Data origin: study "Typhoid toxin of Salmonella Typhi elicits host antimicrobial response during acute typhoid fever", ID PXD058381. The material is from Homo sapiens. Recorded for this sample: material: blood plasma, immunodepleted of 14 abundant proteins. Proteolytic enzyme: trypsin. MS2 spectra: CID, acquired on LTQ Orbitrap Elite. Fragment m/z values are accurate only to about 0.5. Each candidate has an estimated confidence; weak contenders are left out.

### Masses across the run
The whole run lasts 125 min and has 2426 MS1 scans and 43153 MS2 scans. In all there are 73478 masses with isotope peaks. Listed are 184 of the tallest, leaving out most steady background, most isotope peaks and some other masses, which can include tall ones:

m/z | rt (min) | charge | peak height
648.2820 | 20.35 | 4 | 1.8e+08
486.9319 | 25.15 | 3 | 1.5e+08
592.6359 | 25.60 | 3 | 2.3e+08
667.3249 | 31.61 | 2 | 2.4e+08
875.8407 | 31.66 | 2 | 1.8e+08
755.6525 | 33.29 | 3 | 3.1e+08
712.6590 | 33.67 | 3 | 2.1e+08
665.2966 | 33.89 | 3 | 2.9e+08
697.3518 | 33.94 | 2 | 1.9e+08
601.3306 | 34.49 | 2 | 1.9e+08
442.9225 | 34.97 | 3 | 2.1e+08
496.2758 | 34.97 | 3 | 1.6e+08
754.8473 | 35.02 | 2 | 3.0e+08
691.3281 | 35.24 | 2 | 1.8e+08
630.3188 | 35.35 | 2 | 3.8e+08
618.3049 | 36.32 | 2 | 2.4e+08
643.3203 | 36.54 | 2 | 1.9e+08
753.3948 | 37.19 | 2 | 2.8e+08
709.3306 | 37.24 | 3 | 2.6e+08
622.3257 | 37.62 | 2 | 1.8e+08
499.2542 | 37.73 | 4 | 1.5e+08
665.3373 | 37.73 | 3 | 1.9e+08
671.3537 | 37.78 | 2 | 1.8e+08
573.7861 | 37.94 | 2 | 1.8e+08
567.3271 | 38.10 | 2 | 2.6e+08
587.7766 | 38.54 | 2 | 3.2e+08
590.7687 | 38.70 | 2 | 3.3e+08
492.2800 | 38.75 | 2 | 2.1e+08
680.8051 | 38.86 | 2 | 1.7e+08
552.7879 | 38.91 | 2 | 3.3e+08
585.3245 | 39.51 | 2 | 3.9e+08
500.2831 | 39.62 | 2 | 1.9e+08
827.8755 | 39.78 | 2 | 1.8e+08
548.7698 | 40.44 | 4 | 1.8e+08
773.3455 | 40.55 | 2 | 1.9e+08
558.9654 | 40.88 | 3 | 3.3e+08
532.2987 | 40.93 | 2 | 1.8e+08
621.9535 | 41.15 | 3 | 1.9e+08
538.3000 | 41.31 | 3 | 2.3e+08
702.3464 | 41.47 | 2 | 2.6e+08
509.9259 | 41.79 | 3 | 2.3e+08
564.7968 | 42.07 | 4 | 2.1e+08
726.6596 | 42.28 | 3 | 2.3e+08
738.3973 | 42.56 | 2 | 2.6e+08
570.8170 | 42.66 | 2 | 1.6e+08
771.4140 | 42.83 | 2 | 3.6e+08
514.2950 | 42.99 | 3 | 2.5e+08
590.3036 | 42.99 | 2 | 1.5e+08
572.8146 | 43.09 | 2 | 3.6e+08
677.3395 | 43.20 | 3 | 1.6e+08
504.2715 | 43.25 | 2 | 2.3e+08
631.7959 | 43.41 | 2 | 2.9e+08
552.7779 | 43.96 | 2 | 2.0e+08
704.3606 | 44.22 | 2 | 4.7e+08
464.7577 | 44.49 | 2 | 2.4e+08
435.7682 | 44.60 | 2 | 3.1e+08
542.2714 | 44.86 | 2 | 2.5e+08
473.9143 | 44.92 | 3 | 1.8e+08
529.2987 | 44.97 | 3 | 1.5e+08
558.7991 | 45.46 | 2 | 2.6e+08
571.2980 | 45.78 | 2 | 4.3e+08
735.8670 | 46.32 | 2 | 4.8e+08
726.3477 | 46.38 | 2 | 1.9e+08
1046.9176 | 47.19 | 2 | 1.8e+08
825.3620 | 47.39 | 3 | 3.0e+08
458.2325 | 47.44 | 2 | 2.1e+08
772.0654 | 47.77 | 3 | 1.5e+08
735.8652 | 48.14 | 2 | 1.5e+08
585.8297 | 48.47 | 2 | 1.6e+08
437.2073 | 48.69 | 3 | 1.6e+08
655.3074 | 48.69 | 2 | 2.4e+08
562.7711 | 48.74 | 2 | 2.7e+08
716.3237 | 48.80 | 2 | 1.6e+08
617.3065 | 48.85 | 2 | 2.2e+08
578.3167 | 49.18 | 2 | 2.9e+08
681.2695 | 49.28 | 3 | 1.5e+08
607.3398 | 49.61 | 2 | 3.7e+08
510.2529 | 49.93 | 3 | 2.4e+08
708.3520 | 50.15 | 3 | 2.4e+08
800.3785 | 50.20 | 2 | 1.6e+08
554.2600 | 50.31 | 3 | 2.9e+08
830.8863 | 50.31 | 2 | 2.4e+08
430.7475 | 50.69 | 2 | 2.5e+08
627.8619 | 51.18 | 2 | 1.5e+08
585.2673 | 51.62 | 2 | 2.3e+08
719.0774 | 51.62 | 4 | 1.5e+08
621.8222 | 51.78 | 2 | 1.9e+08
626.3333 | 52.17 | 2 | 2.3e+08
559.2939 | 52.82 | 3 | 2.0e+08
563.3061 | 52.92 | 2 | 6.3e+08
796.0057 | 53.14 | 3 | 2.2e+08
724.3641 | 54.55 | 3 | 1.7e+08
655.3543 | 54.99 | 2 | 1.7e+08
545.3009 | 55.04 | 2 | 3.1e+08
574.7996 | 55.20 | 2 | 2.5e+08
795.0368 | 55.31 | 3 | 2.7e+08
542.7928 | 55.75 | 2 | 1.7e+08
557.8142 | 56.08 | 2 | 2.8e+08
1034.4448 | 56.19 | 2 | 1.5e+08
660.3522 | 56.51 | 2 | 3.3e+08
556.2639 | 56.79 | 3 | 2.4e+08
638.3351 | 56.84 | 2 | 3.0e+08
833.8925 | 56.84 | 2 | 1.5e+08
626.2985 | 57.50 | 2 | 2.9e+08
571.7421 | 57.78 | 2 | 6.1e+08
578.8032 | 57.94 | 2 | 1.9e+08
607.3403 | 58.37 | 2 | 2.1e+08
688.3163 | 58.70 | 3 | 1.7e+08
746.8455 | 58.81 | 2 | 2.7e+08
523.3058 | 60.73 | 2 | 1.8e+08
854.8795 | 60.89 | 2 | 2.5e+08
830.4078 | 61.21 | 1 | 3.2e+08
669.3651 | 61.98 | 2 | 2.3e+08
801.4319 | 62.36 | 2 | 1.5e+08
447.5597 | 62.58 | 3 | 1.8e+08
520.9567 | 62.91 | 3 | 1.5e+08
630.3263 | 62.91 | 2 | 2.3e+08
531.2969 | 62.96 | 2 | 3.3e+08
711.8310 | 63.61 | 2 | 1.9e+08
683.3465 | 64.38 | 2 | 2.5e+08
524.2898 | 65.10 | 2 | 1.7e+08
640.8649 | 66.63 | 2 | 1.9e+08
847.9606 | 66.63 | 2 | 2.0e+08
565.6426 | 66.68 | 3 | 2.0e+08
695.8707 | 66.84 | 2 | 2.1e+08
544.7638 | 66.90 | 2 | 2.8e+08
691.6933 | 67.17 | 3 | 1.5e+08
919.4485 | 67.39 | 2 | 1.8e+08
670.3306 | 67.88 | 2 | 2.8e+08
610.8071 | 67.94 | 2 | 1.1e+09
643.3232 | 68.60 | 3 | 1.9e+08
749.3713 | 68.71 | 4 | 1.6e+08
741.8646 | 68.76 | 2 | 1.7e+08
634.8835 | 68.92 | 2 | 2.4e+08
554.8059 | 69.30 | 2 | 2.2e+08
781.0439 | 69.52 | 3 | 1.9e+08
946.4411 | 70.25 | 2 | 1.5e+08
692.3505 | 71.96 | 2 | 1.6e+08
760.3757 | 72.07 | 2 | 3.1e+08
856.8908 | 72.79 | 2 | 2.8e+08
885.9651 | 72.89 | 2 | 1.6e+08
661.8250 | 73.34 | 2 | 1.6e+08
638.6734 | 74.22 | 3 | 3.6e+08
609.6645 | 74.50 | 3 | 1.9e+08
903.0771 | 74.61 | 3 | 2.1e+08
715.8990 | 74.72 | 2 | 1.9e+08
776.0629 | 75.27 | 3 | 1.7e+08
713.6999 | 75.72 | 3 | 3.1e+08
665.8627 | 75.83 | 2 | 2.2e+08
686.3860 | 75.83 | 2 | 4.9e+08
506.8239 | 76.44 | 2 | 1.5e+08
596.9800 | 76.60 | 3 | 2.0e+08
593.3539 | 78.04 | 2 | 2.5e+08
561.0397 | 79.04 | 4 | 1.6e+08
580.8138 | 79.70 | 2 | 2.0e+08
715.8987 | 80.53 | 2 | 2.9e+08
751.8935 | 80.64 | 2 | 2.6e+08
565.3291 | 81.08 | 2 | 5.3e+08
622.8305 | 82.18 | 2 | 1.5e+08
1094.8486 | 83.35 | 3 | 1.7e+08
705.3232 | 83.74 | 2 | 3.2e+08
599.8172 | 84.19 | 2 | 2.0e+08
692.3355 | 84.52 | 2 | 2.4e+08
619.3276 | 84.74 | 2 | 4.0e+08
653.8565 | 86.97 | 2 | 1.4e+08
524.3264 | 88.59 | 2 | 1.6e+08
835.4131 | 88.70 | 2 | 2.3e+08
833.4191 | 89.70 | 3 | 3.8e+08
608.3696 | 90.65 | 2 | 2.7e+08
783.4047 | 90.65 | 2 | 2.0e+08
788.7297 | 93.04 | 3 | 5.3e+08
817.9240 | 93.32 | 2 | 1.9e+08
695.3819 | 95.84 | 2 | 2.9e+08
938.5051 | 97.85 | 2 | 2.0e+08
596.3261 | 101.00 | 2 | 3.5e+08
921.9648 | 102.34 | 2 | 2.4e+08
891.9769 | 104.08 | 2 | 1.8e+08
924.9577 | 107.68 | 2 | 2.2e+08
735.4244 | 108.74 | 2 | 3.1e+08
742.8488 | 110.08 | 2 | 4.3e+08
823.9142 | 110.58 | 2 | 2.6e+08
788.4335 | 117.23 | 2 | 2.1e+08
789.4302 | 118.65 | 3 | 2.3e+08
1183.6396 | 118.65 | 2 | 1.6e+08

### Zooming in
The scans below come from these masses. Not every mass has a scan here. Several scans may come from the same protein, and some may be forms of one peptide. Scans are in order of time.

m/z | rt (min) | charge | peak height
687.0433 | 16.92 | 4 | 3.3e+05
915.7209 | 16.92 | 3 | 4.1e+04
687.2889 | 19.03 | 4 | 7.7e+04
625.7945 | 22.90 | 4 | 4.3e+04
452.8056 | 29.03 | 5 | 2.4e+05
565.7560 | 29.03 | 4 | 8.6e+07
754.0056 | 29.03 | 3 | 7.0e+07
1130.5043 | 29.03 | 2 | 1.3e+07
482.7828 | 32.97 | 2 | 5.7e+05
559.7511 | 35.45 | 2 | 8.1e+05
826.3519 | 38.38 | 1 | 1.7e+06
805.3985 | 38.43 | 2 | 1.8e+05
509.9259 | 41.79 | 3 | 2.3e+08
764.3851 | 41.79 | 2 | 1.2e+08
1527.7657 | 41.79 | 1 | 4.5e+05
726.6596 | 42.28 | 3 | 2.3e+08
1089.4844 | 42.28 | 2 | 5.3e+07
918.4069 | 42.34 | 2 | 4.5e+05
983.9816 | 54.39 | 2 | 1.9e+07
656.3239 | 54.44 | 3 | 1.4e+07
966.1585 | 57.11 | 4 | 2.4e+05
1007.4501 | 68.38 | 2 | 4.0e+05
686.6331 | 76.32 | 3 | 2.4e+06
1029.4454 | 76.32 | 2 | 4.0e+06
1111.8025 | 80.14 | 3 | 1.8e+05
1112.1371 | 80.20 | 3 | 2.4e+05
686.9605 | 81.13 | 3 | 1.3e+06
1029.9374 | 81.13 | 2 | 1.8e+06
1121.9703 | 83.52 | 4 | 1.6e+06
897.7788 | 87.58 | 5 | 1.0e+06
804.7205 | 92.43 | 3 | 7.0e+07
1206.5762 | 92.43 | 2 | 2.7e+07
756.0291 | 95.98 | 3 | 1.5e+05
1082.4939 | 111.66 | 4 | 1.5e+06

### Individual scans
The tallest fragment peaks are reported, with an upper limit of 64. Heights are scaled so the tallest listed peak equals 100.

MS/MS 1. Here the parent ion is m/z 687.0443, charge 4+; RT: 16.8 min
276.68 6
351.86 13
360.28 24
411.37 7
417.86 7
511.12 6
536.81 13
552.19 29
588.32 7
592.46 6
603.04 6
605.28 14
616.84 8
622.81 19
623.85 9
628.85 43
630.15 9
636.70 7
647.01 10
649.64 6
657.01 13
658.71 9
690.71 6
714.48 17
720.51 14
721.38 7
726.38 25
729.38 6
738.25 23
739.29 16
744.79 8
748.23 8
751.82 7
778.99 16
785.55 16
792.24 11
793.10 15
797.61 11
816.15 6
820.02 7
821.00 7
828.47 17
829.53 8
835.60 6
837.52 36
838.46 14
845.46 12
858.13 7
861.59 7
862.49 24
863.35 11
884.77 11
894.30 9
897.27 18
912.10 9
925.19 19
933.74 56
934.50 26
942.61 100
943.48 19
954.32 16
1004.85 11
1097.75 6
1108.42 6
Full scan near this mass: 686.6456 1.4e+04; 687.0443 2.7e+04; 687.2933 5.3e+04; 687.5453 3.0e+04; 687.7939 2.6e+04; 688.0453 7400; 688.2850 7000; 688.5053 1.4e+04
Top candidate: KTTC[+57.0215]NPC[+57.0215]PLGYKEENNTGEC[+57.0215]C[+57.0215]GR (99%)
Fragment annotation:
y16^2: 942.61
y16^3: 628.85
y14^2: 837.52
y4: 552.19
b7: 862.49
y6: 738.25
b15^2: 897.27
y14-H2O^2: 828.47
y18^3: 714.48
b16^2: 954.32
b20^3: 785.55
b5: 605.28
b9^2: 536.81
b6^2: 351.86
b7+i: 863.35
b17^2: 1004.85
b11^2: 647.01
y15^2: 894.30
b5-NH3: 588.32
b19^2: 1097.75
y4^2: 276.68

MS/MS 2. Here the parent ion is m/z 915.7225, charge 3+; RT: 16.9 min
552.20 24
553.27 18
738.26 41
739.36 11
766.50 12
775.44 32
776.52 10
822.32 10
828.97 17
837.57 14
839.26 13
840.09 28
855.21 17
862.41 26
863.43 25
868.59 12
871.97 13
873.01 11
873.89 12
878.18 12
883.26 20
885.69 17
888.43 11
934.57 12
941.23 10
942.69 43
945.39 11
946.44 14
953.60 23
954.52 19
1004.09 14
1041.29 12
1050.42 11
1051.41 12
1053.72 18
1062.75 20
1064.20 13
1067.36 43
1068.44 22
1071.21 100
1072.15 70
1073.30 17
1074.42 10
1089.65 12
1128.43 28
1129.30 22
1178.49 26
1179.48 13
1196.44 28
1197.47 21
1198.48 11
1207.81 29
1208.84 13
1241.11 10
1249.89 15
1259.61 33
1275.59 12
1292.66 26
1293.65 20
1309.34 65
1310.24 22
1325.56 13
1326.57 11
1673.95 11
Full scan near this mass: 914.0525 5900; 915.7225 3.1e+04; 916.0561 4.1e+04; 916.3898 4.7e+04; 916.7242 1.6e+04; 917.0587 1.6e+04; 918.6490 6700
Same neutral mass as scan 1, at another charge and at about the same time. Recurring here: that scan's b7, y4, y6, y14^2 and y16^2.
Top candidate: KTTC[+57.0215]NPC[+57.0215]PLGYKEENNTGEC[+57.0215]C[+57.0215]GR (99%)
Fragment annotation:
y18^2: 1071.21
y22^2: 1309.34
y9: 1067.36
y16^2: 942.69
y6: 738.26
b13^2: 775.44
y10: 1196.44
b14^2: 840.09
y19^2: 1128.43
b7: 862.41
b11: 1292.66
y10-H2O: 1178.49
y4: 552.20
y9+i: 1068.44
y10+i: 1197.47
b11+i: 1293.65
y14^2: 837.57
y11: 1325.56
y7: 839.26
y10-H2O+i: 1179.48
b13-H2O^2: 766.50
y11+i: 1326.57
y9-NH3: 1050.42
y6+i: 739.36
y7-NH3: 822.32

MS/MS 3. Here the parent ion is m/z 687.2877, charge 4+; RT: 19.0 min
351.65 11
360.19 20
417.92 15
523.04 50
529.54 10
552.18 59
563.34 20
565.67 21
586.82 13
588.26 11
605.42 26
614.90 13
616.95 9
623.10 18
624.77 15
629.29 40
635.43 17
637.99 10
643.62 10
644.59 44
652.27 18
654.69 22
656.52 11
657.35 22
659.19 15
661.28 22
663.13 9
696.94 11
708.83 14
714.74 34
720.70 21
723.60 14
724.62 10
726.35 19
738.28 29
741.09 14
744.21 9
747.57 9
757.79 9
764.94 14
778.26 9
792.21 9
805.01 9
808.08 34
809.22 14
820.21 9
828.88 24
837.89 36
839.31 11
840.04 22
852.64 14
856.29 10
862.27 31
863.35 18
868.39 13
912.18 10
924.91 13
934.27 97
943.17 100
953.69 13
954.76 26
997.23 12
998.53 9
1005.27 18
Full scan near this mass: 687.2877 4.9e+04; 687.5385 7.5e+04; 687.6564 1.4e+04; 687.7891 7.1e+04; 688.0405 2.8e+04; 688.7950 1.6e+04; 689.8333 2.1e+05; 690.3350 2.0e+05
Against scan 1, this peptide measures about 0.97 Da heavier. The peaks in common include scan 1's b7, b16^2, b17^2, y4, y6, y14^2, y16^3 and y18^3.
Top candidate: KTTC[+57.0215]NPC[+57.0215]PLGYKEEN[+0.9840]NTGEC[+57.0215]C[+57.0215]GR (50%) / KTTC[+57.0215]NPC[+57.0215]PLGYKEENN[+0.9840]TGEC[+57.0215]C[+57.0215]GR (35%)
The doubt is over which residue is modified.
Fragment annotation (top candidate):
y16^2: 943.17
y4: 552.18
y16^3: 629.29
y14^2: 837.89
y18^3: 714.74
b7: 862.27
y6: 738.28
b5: 605.42
b16^2: 954.76
b14^2 or y21^3: 840.04
b17^2: 1005.27
b7+i: 863.35
b5-NH3: 588.26
y7: 839.31

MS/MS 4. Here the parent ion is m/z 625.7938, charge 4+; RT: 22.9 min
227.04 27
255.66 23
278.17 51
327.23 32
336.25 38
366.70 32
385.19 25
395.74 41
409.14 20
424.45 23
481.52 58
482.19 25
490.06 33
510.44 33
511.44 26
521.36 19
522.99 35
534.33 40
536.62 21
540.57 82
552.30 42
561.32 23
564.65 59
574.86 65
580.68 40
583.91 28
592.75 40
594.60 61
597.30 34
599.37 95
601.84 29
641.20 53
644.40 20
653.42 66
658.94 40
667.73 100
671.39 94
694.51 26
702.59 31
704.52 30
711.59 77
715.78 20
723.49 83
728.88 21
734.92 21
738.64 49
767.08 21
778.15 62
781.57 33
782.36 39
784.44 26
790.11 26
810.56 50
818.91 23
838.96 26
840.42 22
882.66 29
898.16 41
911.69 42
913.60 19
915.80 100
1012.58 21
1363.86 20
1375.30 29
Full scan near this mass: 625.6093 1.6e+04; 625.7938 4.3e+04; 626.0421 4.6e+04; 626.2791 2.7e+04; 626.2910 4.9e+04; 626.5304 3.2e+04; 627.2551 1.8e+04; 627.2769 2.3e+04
Top candidate: none found

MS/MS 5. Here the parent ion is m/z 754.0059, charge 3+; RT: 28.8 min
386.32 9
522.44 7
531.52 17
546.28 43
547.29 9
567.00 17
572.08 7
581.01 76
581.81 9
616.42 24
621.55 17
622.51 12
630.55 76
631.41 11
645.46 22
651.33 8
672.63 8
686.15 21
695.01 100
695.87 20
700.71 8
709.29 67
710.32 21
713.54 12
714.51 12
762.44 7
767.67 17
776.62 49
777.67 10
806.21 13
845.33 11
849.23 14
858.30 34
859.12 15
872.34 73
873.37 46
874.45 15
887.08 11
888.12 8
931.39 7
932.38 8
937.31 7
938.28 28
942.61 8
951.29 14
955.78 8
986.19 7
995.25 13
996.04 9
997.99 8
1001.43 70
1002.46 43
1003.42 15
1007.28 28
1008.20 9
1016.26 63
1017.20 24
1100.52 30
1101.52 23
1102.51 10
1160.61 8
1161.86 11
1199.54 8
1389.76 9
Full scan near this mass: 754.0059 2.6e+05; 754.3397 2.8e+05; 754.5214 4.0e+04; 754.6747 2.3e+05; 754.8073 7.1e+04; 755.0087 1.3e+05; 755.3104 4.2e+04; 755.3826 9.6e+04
Top candidate: TKEEYGHSEVVEYYC[+57.0215]NPR (99%)
Fragment annotation:
b12^2: 695.01
b10^2: 581.01
b11^2: 630.55
y6: 872.34
y7: 1001.43
y5: 709.29
y16^2: 1016.26
b13^2 or y12^2: 776.62
y6+i: 873.37
y4: 546.28
y7+i: 1002.46
b14^2: 858.30
y8: 1100.52
y8+i: 1101.52
y5+i: 710.32
b11-H2O^2: 621.55
y15^2: 951.29
b16^2: 995.25
y14^2: 887.08
b7: 845.33
y4+i: 547.29
y3: 386.32
y9: 1199.54
b5: 651.33
b8: 932.38
y15-H2O^2: 942.61
b10: 1160.61
b9-H2O^2: 522.44

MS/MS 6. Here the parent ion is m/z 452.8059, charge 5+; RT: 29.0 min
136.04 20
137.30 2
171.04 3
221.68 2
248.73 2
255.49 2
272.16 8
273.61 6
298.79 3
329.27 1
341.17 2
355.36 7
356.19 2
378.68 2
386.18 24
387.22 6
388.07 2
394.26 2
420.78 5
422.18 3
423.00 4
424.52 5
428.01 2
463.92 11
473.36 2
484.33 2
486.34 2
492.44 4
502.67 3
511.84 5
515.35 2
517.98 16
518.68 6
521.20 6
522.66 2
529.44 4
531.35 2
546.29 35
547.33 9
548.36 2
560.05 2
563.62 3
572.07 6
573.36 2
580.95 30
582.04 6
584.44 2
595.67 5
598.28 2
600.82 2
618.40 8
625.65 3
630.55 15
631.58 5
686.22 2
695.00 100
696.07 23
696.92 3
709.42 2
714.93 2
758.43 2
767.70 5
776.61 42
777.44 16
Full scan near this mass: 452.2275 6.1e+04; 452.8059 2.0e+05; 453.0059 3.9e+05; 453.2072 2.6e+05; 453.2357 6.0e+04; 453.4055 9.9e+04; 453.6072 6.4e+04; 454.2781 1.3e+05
Same neutral mass as scan 5, in a different charge state and at about the same time. Shared peaks include that scan's b10^2, b11^2, b12^2, y3 and y4.
Top candidate: TKEEYGHSEVVEYYC[+57.0215]NPR (99%)
Fragment annotation:
b12^2: 695.00
b13^2: 776.61
y4: 546.29
b10^2: 580.95
y3: 386.18
immonium Y: 136.04
b13^3: 517.98
b11^2: 630.55
b12^3: 463.92
y4+i: 547.33
y2: 272.16
y3+i: 387.22
b3-H2O: 341.17

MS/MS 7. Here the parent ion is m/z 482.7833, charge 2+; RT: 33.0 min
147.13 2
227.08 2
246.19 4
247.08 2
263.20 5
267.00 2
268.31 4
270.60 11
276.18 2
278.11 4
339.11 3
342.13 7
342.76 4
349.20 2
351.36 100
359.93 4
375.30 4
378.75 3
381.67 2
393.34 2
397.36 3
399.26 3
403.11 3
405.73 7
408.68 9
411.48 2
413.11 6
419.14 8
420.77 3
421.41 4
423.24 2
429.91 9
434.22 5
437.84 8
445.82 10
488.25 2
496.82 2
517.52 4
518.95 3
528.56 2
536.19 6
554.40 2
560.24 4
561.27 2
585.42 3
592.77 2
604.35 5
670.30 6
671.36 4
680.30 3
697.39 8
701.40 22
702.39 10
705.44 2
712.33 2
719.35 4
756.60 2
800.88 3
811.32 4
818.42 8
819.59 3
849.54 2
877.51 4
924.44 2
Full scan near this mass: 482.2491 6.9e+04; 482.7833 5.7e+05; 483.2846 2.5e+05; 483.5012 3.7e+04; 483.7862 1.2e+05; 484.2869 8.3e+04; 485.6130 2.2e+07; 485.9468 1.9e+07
Top candidate: PGLHNSLVK (99%)
Fragment annotation:
b7-H2O^2: 351.36
b7-H2O: 701.40
y6: 697.39
b8: 818.42
y3-NH3: 342.13
y5: 560.24
b3: 268.31
b7: 719.35
y2: 246.19
y6-NH3: 680.30
b8+i: 819.59
y8-H2O: 849.54
y1: 147.13

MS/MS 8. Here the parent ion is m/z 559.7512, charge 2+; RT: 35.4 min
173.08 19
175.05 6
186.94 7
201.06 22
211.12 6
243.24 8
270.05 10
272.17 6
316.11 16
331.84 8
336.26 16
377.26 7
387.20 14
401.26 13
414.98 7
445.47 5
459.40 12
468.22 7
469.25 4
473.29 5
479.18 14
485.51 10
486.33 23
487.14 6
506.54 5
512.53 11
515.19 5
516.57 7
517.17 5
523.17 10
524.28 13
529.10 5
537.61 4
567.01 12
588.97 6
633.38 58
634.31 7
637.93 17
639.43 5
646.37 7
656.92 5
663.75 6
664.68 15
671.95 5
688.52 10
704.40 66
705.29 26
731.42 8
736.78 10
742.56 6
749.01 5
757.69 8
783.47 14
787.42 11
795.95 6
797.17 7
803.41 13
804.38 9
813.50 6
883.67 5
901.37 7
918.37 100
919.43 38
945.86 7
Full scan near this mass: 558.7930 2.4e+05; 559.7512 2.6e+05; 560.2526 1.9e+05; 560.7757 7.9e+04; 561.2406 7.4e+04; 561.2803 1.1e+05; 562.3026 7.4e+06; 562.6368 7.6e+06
Top candidate: SIDVAC[+57.0215]HPGY (99%)
Fragment annotation:
y8: 918.37
y6: 704.40
y5: 633.38
y8+i: 919.43
y6+i: 705.29
b5: 486.33
b2: 201.06
a2: 173.08
b3: 316.11
y3: 336.26
b7: 783.47
a4: 387.20
y7: 803.41
b5-H2O: 468.22
b6: 646.37
y5+i: 634.31
b5+i: 487.14
y4: 473.29

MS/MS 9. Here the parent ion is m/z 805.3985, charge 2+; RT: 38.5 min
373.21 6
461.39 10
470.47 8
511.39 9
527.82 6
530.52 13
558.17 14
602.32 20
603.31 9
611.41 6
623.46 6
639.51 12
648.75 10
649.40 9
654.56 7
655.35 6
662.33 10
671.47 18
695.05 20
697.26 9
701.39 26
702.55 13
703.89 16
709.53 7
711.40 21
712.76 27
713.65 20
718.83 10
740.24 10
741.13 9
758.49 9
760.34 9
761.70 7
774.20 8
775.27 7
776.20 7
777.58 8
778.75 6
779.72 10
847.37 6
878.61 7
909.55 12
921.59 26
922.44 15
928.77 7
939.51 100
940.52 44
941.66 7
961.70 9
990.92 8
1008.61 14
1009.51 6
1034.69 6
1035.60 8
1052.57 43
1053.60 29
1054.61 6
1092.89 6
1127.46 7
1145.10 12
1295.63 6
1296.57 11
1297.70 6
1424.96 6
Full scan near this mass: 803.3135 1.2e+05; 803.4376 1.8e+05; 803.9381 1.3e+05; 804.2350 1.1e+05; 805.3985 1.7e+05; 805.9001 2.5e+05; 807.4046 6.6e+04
Top candidate: GKEGWIHTVC[+57.0215]IN[-17.0265]GR (70%)
Fragment annotation:
y8: 939.51
y8+i: 940.52
y9: 1052.57
y9+i: 1053.60
y6: 701.39
y5: 602.32
b6: 671.47
y12-H2O^2: 703.89
b5: 558.17
b9: 1008.61
y6+i: 702.55
y11-H2O^2: 639.51
b8: 909.55
y8-H2O^2: 461.39
y5+i: 603.31
y9-NH3: 1035.60
y8^2: 470.47
y9-H2O: 1034.69
b9+i: 1009.51
y11: 1295.63

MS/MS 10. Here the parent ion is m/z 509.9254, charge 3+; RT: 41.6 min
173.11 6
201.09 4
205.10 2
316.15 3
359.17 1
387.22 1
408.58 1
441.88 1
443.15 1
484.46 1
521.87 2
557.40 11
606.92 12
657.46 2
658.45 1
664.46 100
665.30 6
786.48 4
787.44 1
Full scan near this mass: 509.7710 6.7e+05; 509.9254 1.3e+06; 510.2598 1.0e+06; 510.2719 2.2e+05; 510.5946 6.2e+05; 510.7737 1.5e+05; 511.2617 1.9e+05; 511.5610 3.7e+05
Top candidate: SIDVAC[+57.0215]HPGYALPK (90%)
Fragment annotation:
y12^2: 664.46
y11^2: 606.92
y10^2: 557.40
a2: 173.11
b2: 201.09
b3: 316.15
y9^2: 521.87

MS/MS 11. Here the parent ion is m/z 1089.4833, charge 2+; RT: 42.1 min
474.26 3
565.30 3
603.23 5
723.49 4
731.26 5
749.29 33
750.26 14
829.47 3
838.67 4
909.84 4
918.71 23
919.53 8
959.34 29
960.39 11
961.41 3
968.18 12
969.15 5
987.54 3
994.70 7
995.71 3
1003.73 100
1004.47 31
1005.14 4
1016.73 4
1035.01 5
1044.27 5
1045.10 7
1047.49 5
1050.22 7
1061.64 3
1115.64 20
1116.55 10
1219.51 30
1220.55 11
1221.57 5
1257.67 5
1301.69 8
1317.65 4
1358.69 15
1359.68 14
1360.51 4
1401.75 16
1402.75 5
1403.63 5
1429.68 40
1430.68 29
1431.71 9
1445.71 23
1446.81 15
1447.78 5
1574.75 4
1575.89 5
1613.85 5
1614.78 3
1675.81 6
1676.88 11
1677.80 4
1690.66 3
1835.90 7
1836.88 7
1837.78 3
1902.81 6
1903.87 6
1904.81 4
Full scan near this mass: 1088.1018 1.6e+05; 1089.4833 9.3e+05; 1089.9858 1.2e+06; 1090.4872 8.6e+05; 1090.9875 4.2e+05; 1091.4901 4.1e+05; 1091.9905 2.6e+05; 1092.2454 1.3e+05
Top candidate: GDAVC[+57.0215]TESGWRPLPSC[+57.0215]EEK (99%)
Fragment annotation:
y17^2: 1003.73
b13: 1429.68
y6: 749.29
b11: 1219.51
b13+i: 1430.68
y8: 959.34
y12: 1445.71
y15^2: 918.71
y9: 1115.64
a13: 1401.75
y11: 1358.69
y12+i: 1446.81
y6+i: 750.26
y11+i: 1359.68
y16^2: 968.18
b11+i: 1220.55
y8+i: 960.39
y9+i: 1116.55
y10: 1301.69
y15+i: 1836.88
y15: 1835.90
y14: 1675.81
b17+i: 1903.87
b17: 1902.81
y6-H2O: 731.26
b15: 1613.85
y13+i: 1575.89
y13: 1574.75
y12^2: 723.49
y4: 565.30
b15+i: 1614.78

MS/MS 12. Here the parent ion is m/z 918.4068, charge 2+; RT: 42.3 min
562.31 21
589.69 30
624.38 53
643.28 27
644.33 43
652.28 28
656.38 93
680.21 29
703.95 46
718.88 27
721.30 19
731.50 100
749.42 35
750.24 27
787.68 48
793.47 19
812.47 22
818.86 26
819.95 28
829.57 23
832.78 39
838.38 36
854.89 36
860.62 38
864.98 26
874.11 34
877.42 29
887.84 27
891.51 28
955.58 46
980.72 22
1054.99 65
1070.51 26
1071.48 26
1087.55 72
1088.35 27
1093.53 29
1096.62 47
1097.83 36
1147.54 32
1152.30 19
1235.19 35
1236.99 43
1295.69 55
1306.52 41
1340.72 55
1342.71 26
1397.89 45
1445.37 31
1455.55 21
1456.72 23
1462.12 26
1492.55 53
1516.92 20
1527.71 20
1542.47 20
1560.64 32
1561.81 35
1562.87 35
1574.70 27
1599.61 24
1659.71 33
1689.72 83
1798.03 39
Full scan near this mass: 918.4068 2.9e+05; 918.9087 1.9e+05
Compared with scan 11, the neutral mass is about 342.15 Da lighter. Recurring here: scan 11's y6 and y13. Moved by the same mass: that scan's b11 to 877.42 (b7 here), b13 to 1087.55 (b9 here), b17 to 1560.64 (b13 here).
Top candidate: C[+57.0215]TESGWRPLPSC[+57.0215]EEK (99%)
Fragment annotation:
b14: 1689.72
b9: 1087.55
y14^2: 838.38
b13+i: 1561.81
y6: 749.42
b13: 1560.64
b7: 877.42
y11^2: 680.21
y5: 652.28
y13: 1574.70
b9-NH3: 1070.51
y14-H2O^2: 829.57
b6: 721.30

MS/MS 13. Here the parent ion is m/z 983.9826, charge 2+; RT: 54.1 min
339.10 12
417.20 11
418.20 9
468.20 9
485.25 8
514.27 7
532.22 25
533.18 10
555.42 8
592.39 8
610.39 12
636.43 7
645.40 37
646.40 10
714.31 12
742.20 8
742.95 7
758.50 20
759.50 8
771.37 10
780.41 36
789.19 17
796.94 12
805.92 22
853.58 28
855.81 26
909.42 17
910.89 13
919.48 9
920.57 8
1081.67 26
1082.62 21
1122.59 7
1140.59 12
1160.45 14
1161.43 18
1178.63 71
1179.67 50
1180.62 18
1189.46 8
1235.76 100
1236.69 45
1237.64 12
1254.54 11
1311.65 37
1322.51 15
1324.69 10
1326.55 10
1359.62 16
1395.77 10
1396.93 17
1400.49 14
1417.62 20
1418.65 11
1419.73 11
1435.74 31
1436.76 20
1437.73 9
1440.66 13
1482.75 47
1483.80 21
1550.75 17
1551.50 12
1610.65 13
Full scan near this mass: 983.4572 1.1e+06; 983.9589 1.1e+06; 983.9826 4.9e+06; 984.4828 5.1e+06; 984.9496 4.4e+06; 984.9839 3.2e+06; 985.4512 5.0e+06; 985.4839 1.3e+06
Top candidate: EQVQSC[+57.0215]GPPPELLN[+0.9840]GNVK (95%)
Fragment annotation:
y12: 1235.76
y11: 1178.63
y11+i: 1179.67
y14: 1482.75
y12+i: 1236.69
y6: 645.40
b13: 1435.74
y10: 1081.67
y5: 532.22
y15^2: 805.92
y10+i: 1082.62
y14+i: 1483.80
b13+i: 1436.76
b13-H2O: 1417.62
y7: 758.50
b14: 1550.75
b12: 1322.51
b6-H2O: 714.31
y4: 417.20
y13: 1395.77
y5+i: 533.18
b7-H2O: 771.37
y6+i: 646.40
y17^2: 919.48
b4-NH3: 468.20
y7+i: 759.50
b5-NH3: 555.42
b4: 485.25
y14^2: 742.20
y5-H2O: 514.27

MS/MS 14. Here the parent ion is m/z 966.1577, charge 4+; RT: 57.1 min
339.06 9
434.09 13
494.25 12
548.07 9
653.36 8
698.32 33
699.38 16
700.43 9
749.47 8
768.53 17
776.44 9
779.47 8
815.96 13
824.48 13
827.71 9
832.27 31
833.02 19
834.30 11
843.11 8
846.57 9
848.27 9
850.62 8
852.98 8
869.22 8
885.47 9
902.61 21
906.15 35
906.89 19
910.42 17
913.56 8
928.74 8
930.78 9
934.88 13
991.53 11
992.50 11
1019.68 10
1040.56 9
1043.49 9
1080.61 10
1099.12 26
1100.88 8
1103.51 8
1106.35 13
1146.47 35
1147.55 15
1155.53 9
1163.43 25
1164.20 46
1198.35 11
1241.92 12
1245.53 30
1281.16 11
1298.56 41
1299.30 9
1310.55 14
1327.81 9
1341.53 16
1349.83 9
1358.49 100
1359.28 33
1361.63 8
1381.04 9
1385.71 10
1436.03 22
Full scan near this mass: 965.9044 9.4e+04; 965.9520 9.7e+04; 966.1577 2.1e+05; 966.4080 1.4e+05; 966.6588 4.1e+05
Top candidate: LRQN[+0.9840]ADQC[+57.0215]C[+57.0215]PEYEC[+57.0215]VC[+57.0215]DPVSC[+57.0215]DLPPVPHC[+57.0215]ER (50%) / LRQ[+0.9840]NADQC[+57.0215]C[+57.0215]PEYEC[+57.0215]VC[+57.0215]DPVSC[+57.0215]DLPPVPHC[+57.0215]ER (20%) / LRQNADQC[+57.0215]C[+57.0215]PEYEC[+57.0215]VC[+57.0215]DPVSC[+57.0215]DLPPVPHC[+57.0215]ER via the M+1 peak (10%)
Fragment annotation (top candidate):
y22^2: 1358.49
y22^3: 906.15
y5: 698.32
y14^2: 832.27
y18^2: 1099.12
y19^2: 1163.43
b23^2: 1436.03
b20^2: 1241.92
b8^2: 494.25
y8: 991.53
y29^3 or b19^2: 1198.35
b14^2: 913.56
b17^2: 1100.88
y11-H2O: 1361.63
y6-H2O: 779.47

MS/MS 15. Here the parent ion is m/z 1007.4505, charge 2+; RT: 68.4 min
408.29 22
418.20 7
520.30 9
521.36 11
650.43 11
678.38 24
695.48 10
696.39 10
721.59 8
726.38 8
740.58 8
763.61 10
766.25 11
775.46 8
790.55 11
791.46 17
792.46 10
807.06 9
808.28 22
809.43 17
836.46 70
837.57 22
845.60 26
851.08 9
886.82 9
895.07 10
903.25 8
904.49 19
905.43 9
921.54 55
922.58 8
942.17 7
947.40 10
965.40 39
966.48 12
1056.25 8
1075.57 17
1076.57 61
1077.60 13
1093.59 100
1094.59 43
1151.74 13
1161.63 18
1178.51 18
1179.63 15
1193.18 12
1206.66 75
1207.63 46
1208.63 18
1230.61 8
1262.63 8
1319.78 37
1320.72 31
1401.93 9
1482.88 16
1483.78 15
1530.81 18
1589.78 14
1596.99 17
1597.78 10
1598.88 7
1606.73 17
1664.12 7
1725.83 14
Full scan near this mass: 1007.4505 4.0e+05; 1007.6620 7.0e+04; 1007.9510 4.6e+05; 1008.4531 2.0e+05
Top candidate: C[+57.0215]QENYLIQEGEEITC[+57.0215]K (99%)
Fragment annotation:
y9: 1093.59
y10: 1206.66
y7: 836.46
y9-NH3: 1076.57
b7: 921.54
y10+i: 1207.63
y9+i: 1094.59
y8: 965.40
y11: 1319.78
y11+i: 1320.72
b5-NH3: 678.38
b6: 808.28
y7+i: 837.57
y3: 408.29
b7-NH3: 904.49
b9-NH3: 1161.63
b9: 1178.51
y13: 1596.99
b13: 1606.73
b6-NH3: 791.46
y9-H2O: 1075.57
y12: 1482.88
b9+i: 1179.63
y12+i: 1483.78
y14: 1725.83
b13-NH3: 1589.78
y9-NH3+i: 1077.60
y8+i: 966.48
y4: 521.36
y5: 650.43
b6-NH3+i: 792.46
b5: 695.48
b7-NH3+i: 905.43
b7+i: 922.58
b3: 418.20

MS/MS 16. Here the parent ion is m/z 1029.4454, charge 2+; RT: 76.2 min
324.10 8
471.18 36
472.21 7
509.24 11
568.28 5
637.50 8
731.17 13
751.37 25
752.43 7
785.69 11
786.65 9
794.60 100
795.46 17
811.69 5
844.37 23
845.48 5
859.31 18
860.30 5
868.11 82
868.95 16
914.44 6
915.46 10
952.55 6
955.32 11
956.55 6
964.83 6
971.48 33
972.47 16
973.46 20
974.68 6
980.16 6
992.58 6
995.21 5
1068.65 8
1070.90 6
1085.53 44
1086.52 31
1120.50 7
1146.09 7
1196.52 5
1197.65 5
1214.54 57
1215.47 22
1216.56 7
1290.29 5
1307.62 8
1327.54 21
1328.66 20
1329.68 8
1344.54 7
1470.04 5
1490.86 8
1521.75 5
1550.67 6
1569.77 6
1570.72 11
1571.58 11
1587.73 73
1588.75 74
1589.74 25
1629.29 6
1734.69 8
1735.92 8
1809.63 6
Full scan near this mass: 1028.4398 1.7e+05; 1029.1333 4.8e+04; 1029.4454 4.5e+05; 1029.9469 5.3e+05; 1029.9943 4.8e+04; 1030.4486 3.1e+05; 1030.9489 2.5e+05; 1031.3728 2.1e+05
Top candidate: C[+57.0215]YFPYLENGYNQNYGR (99%)
Fragment annotation:
y13^2: 794.60
y14^2: 868.11
y13+i: 1588.75
y13: 1587.73
y10: 1214.54
y9: 1085.53
b3: 471.18
y8: 971.48
y9+i: 1086.52
y6: 751.37
b6: 844.37
y10+i: 1215.47
y11: 1327.54
b7: 973.46
y11+i: 1328.66
y8+i: 972.47
b5: 731.17
b7-H2O: 955.32
y13-NH3+i: 1571.58
y13-NH3: 1570.72
y4: 509.24
b10: 1307.62
y5: 637.50
y14: 1734.69
b2: 324.10
b3+i: 472.21
y6+i: 752.43
b14-NH3: 1809.63
y13-H2O: 1569.77
y7: 914.44
y10-H2O: 1196.52
b4: 568.28
b6+i: 845.48
a12: 1521.75
y10-H2O+i: 1197.65

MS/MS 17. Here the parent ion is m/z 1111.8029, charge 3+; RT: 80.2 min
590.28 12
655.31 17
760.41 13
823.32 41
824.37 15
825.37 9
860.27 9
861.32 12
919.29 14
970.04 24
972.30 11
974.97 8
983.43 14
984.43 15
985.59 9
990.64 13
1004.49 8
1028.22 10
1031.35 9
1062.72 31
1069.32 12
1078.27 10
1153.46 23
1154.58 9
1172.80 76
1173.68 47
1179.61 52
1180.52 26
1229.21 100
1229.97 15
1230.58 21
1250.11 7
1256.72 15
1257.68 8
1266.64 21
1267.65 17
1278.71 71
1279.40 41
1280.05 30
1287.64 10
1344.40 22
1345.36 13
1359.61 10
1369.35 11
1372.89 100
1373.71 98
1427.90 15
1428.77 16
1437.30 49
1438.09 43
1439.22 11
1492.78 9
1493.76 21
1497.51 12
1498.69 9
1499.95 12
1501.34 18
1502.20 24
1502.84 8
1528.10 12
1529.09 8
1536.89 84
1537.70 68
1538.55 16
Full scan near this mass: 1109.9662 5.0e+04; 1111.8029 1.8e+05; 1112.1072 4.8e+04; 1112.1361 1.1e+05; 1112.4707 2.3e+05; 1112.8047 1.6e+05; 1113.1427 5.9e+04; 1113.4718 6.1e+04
Top candidate: TC[+57.0215]AQEGMVLYGWTDHSAC[+57.0215]SPVC[+57.0215]PAGMEYR (99%)
Fragment annotation:
y24^2: 1372.89
y21^2: 1229.21
y27^2: 1536.89
y20^2: 1172.80
y22^2: 1278.71
y10: 1179.61
y25^2: 1437.30
y7: 823.32
y18^2: 1062.72
y10+i: 1180.52
b10: 1153.46
y23^2: 1344.40
y11: 1266.64
y26^2: 1501.34
y11+i: 1267.65
y5: 655.31
y7+i: 824.37
y8: 983.43
b16^2 or y16^2: 919.29
b9: 990.64
b5: 590.28
y15^2: 861.32
y13 or b13: 1497.51
b19^2 or y28^3: 1078.27
b25-H2O^2: 1359.61
b10+i: 1154.58
b8-NH3: 860.27

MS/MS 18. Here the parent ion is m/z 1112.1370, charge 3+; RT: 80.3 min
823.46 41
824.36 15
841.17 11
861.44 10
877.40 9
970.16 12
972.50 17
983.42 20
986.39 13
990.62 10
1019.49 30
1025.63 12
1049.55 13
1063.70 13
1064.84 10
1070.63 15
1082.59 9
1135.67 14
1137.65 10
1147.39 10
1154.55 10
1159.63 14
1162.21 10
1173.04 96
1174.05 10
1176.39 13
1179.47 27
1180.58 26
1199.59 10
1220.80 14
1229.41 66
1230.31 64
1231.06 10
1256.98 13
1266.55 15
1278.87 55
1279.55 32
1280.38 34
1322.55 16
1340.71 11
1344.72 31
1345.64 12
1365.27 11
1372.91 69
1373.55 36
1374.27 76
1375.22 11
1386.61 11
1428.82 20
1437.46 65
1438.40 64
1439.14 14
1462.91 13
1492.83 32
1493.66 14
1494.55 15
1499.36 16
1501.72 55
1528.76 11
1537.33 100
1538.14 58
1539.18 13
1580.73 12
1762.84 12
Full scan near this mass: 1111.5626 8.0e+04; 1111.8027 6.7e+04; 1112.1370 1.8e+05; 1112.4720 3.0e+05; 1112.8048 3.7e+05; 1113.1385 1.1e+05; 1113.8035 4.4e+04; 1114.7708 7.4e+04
Top candidate: unknown

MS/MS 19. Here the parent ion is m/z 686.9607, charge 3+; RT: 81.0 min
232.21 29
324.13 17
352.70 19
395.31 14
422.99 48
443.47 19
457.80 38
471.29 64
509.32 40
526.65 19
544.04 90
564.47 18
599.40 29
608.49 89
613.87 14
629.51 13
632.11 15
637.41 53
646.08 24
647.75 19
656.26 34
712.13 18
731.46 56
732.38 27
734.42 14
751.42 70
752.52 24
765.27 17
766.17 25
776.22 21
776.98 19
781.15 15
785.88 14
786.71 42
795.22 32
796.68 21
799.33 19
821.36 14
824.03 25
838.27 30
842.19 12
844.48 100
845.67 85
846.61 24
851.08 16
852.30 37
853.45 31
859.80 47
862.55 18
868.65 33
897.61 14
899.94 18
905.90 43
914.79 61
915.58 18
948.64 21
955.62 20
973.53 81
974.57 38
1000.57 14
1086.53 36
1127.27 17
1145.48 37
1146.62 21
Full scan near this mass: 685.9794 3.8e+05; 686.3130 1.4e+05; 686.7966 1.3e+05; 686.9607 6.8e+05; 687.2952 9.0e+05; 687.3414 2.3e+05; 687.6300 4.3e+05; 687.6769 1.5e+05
Against scan 16, this peptide measures about 0.98 Da heavier. Shared peaks include that scan's b2, b3, b5, b6, b7, y4, y5 and y6.
Top candidate: C[+57.0215]YFPYLEN[+0.9840]GYNQNYGR (98%)
Fragment annotation:
b6: 844.48
y9^2: 544.04
y10^2: 608.49
b7: 973.53
y6: 751.42
b3: 471.29
b14^2: 914.79
b5: 731.46
y5: 637.41
y4: 509.32
y7^2: 457.80
b7+i: 974.57
b9: 1145.48
y9: 1086.53
y14^2: 868.65
y13^2: 795.22
y2: 232.21
y10-H2O^2: 599.40
b5+i: 732.38
b13-H2O^2: 824.03
y6+i: 752.52
b10-H2O^2: 646.08
b9+i: 1146.62
b12^2: 776.22
b11^2: 712.13
b9-H2O^2: 564.47
b2: 324.13
y6-NH3: 734.42
y3: 395.31

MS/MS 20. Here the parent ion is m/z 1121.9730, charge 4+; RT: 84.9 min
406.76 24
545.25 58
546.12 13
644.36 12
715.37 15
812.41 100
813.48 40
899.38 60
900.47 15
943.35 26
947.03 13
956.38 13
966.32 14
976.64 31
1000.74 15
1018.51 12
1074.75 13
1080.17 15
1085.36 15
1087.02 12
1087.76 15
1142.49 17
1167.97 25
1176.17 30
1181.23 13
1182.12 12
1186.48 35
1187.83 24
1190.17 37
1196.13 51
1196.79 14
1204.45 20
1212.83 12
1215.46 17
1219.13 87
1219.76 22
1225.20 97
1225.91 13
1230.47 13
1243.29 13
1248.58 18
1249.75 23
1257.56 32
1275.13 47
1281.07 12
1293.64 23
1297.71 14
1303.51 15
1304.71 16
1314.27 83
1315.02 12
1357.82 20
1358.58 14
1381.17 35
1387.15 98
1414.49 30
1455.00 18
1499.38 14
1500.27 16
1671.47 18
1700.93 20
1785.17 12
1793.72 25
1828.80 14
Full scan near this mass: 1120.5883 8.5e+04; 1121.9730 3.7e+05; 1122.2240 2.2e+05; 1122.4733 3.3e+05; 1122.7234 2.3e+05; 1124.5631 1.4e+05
Top candidate: YYSYYC[+57.0215]DEHFETPSGSYWDHIHC[+57.0215]TQDGWSPAVPC[+57.0215]LR via the M+1 peak (90%)
Fragment annotation:
y7: 812.41
b32^3: 1314.27
y8: 899.38
y4: 545.25
y7+i: 813.48
y11: 1257.56
y25^3: 976.64
y19^2: 1167.97
y7^2: 406.76
y20^2: 1249.75
y33^3: 1357.82
y10: 1142.49
y32^3: 1303.51
y6: 715.37
y9: 1085.36
y8+i: 900.47
b23^2: 1499.38
b22^3: 947.03
y4+i: 546.12
b19^2: 1225.91
y5: 644.36

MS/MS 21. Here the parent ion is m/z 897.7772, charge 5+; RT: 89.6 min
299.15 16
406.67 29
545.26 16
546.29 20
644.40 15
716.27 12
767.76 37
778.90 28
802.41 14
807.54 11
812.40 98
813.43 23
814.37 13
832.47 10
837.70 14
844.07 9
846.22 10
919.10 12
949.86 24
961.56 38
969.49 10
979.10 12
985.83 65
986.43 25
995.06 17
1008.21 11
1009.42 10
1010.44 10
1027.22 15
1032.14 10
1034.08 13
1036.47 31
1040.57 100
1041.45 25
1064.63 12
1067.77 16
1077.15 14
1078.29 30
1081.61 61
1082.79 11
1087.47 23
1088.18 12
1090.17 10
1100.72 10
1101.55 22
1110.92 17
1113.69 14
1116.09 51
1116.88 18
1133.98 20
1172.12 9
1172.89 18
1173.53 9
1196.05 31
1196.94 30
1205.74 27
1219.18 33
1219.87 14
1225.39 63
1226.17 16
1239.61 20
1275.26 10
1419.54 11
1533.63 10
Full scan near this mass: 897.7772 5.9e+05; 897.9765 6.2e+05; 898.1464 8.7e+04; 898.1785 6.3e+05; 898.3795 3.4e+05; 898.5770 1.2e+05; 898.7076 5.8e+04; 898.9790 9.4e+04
Top candidate: YYSYYC[+57.0215]DEHFETPSGSYWDHIHC[+57.0215]TQDGWSPAVPC[+57.0215]LR via the M+1 peak (85%)
Fragment annotation:
y7: 812.40
b28^3: 1196.05
y7+i: 813.43
b27^3: 1133.98
y11-H2O: 1239.61
a2: 299.15
y4: 545.26
y5: 644.40
b24^3: 1034.08
b22^2: 1419.54

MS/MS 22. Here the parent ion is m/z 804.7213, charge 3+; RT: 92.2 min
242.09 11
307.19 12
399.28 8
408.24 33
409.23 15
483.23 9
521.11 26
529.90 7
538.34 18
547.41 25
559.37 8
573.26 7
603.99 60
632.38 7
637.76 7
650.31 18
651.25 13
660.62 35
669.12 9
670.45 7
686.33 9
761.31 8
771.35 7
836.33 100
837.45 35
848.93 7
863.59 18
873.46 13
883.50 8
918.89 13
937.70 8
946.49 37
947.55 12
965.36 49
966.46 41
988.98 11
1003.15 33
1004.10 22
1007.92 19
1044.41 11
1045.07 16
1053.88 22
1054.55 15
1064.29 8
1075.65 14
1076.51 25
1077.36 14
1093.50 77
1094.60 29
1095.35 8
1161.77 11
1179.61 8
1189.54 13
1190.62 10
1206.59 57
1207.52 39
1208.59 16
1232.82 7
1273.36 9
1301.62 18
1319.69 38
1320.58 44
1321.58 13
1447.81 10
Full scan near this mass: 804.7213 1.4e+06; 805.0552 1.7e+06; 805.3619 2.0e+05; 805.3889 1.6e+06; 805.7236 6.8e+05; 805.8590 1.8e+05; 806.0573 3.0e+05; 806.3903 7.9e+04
Against scan 15, this peptide measures about 398.26 Da heavier. The peaks in common include that scan's y3, y5, y7 and y8.
Top candidate: VSVLC[+57.0215]QENYLIQEGEEITC[+57.0215]K (99%)
Fragment annotation:
y7: 836.33
y9 or b9: 1093.50
y10^2 or b10^2: 603.99
y10 or b10: 1206.59
y8: 965.36
y11 or b11: 1319.69
b16^2: 946.49
y7+i: 837.45
y11^2 or b11^2: 660.62
y3: 408.24
b17^2: 1003.15
b9-NH3 or y9-NH3: 1076.51
y9^2 or b9^2: 547.41
b18^2: 1053.88
y16^2: 1007.92
b11-H2O or y11-H2O: 1301.62
y14^2: 863.59
y5: 650.31
y10-NH3 or b10-NH3: 1189.54
y15-NH3^2 or y15-H2O^2: 918.89
y2: 307.19
b12: 1447.81
y8^2: 483.23
b16-H2O^2: 937.70
b4: 399.28
y6-H2O: 761.31
y17^2: 1064.29
b5: 559.37
y5-H2O: 632.38
b6-NH3: 670.45

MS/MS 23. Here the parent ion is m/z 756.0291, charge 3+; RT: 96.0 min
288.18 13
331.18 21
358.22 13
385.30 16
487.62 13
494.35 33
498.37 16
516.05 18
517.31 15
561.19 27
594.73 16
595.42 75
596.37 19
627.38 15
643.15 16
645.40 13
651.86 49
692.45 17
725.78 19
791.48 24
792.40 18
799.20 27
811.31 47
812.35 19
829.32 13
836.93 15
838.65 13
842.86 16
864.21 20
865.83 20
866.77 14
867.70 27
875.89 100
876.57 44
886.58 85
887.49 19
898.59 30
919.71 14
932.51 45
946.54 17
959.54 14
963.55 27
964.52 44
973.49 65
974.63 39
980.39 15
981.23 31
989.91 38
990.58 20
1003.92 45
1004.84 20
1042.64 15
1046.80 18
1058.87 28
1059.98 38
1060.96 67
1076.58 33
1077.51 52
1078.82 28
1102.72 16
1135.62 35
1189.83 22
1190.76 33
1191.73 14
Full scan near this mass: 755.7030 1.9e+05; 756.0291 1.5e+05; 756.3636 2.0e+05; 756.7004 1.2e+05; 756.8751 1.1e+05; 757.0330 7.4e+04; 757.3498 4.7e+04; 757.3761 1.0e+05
Top candidate: SSIDIEN[+0.9840]GFISESQYTYALK (95%)
Fragment annotation:
y15^2: 875.89
y7: 886.58
y5: 595.42
b19^2: 1060.96
y8: 973.49
b10: 1077.51
y11^2: 651.86
y14^2: 811.31
b18^2: 1003.92
y16^2: 932.51
b9: 964.52
y8+i: 974.63
y17^2: 989.91
y4: 494.35
y3: 331.18
y7+i: 887.49
y5+i: 596.37
y18^2: 1046.80
b9-H2O: 946.54
b4-H2O: 385.30
y9: 1102.72
b5-H2O: 498.37
b6-H2O: 627.38
b17-H2O^2: 959.54
b3: 288.18
b6: 645.40

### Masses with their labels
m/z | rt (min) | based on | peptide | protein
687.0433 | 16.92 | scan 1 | KTTC[+57.0215]NPC[+57.0215]PLGYKEENNTGEC[+57.0215]C[+57.0215]GR | VWF
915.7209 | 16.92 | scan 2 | KTTC[+57.0215]NPC[+57.0215]PLGYKEENNTGEC[+57.0215]C[+57.0215]GR | VWF
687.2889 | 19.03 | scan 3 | KTTC[+57.0215]NPC[+57.0215]PLGYKEEN[+0.9840]NTGEC[+57.0215]C[+57.0215]GR (site uncertain) | VWF
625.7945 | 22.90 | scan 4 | not assigned | -
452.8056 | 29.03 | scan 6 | TKEEYGHSEVVEYYC[+57.0215]NPR | CFH
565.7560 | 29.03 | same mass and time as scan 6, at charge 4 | TKEEYGHSEVVEYYC[+57.0215]NPR | CFH
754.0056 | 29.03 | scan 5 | TKEEYGHSEVVEYYC[+57.0215]NPR | CFH
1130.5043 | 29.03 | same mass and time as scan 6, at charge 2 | TKEEYGHSEVVEYYC[+57.0215]NPR | CFH
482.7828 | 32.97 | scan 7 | PGLHNSLVK | VWF
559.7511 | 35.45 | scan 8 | SIDVAC[+57.0215]HPGY | CFH
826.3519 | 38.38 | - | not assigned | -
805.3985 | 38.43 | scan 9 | GKEGWIHTVC[+57.0215]IN[-17.0265]GR (uncertain) | CFH, if the peptide is right
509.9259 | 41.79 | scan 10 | SIDVAC[+57.0215]HPGYALPK | CFH
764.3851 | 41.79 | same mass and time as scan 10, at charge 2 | SIDVAC[+57.0215]HPGYALPK | CFH
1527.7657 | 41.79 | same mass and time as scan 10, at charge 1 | SIDVAC[+57.0215]HPGYALPK | CFH
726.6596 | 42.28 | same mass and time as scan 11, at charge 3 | GDAVC[+57.0215]TESGWRPLPSC[+57.0215]EEK | CFH
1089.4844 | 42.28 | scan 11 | GDAVC[+57.0215]TESGWRPLPSC[+57.0215]EEK | CFH
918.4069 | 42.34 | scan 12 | C[+57.0215]TESGWRPLPSC[+57.0215]EEK | CFH
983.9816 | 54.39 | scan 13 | EQVQSC[+57.0215]GPPPELLN[+0.9840]GNVK | CFH
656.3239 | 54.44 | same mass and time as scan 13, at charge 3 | EQVQSC[+57.0215]GPPPELLN[+0.9840]GNVK | CFH
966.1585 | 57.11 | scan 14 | LRQN[+0.9840]ADQC[+57.0215]C[+57.0215]PEYEC[+57.0215]VC[+57.0215]DPVSC[+57.0215]DLPPVPHC[+57.0215]ER (uncertain) | VWF, if the peptide is right
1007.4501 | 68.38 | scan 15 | C[+57.0215]QENYLIQEGEEITC[+57.0215]K | CFH
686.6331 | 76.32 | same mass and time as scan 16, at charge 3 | C[+57.0215]YFPYLENGYNQNYGR | CFH (or a close relative)
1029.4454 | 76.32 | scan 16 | C[+57.0215]YFPYLENGYNQNYGR | CFH (or a close relative)
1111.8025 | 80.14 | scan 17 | TC[+57.0215]AQEGMVLYGWTDHSAC[+57.0215]SPVC[+57.0215]PAGMEYR | VWF
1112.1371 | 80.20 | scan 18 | not assigned | -
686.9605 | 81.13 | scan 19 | C[+57.0215]YFPYLEN[+0.9840]GYNQNYGR | CFH (or a close relative)
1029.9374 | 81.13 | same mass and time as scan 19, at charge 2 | C[+57.0215]YFPYLEN[+0.9840]GYNQNYGR | CFH (or a close relative)
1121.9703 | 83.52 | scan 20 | YYSYYC[+57.0215]DEHFETPSGSYWDHIHC[+57.0215]TQDGWSPAVPC[+57.0215]LR via the M+1 peak | CFH
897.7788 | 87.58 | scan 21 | YYSYYC[+57.0215]DEHFETPSGSYWDHIHC[+57.0215]TQDGWSPAVPC[+57.0215]LR via the M+1 peak | CFH
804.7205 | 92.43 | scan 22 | VSVLC[+57.0215]QENYLIQEGEEITC[+57.0215]K | CFH
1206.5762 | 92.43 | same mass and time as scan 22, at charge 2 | VSVLC[+57.0215]QENYLIQEGEEITC[+57.0215]K | CFH
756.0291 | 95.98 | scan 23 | SSIDIEN[+0.9840]GFISESQYTYALK | CFH
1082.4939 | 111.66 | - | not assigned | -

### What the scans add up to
- Scans 1, 2, 3, 7 and 17: 3 peptides of von Willebrand factor (VWF, P04275). These scans cover residues 274-302, 449-457 and 2621-2643 of its 2813 residues. Scan 14 may belong here too.
- Scans 5, 6, 8, 10, 11, 12, 13, 15, 16, 19, 20, 21, 22 and 23: 11 peptides of Complement factor H (CFH, P08603). These scans cover residues 247-265, 352-387, 389-404, 411-424, 451-470, 625-642, 645-662 and 835-854 of its 1231 residues. 1 of the peptides could also come from a close relative. Scan 9 may belong here too.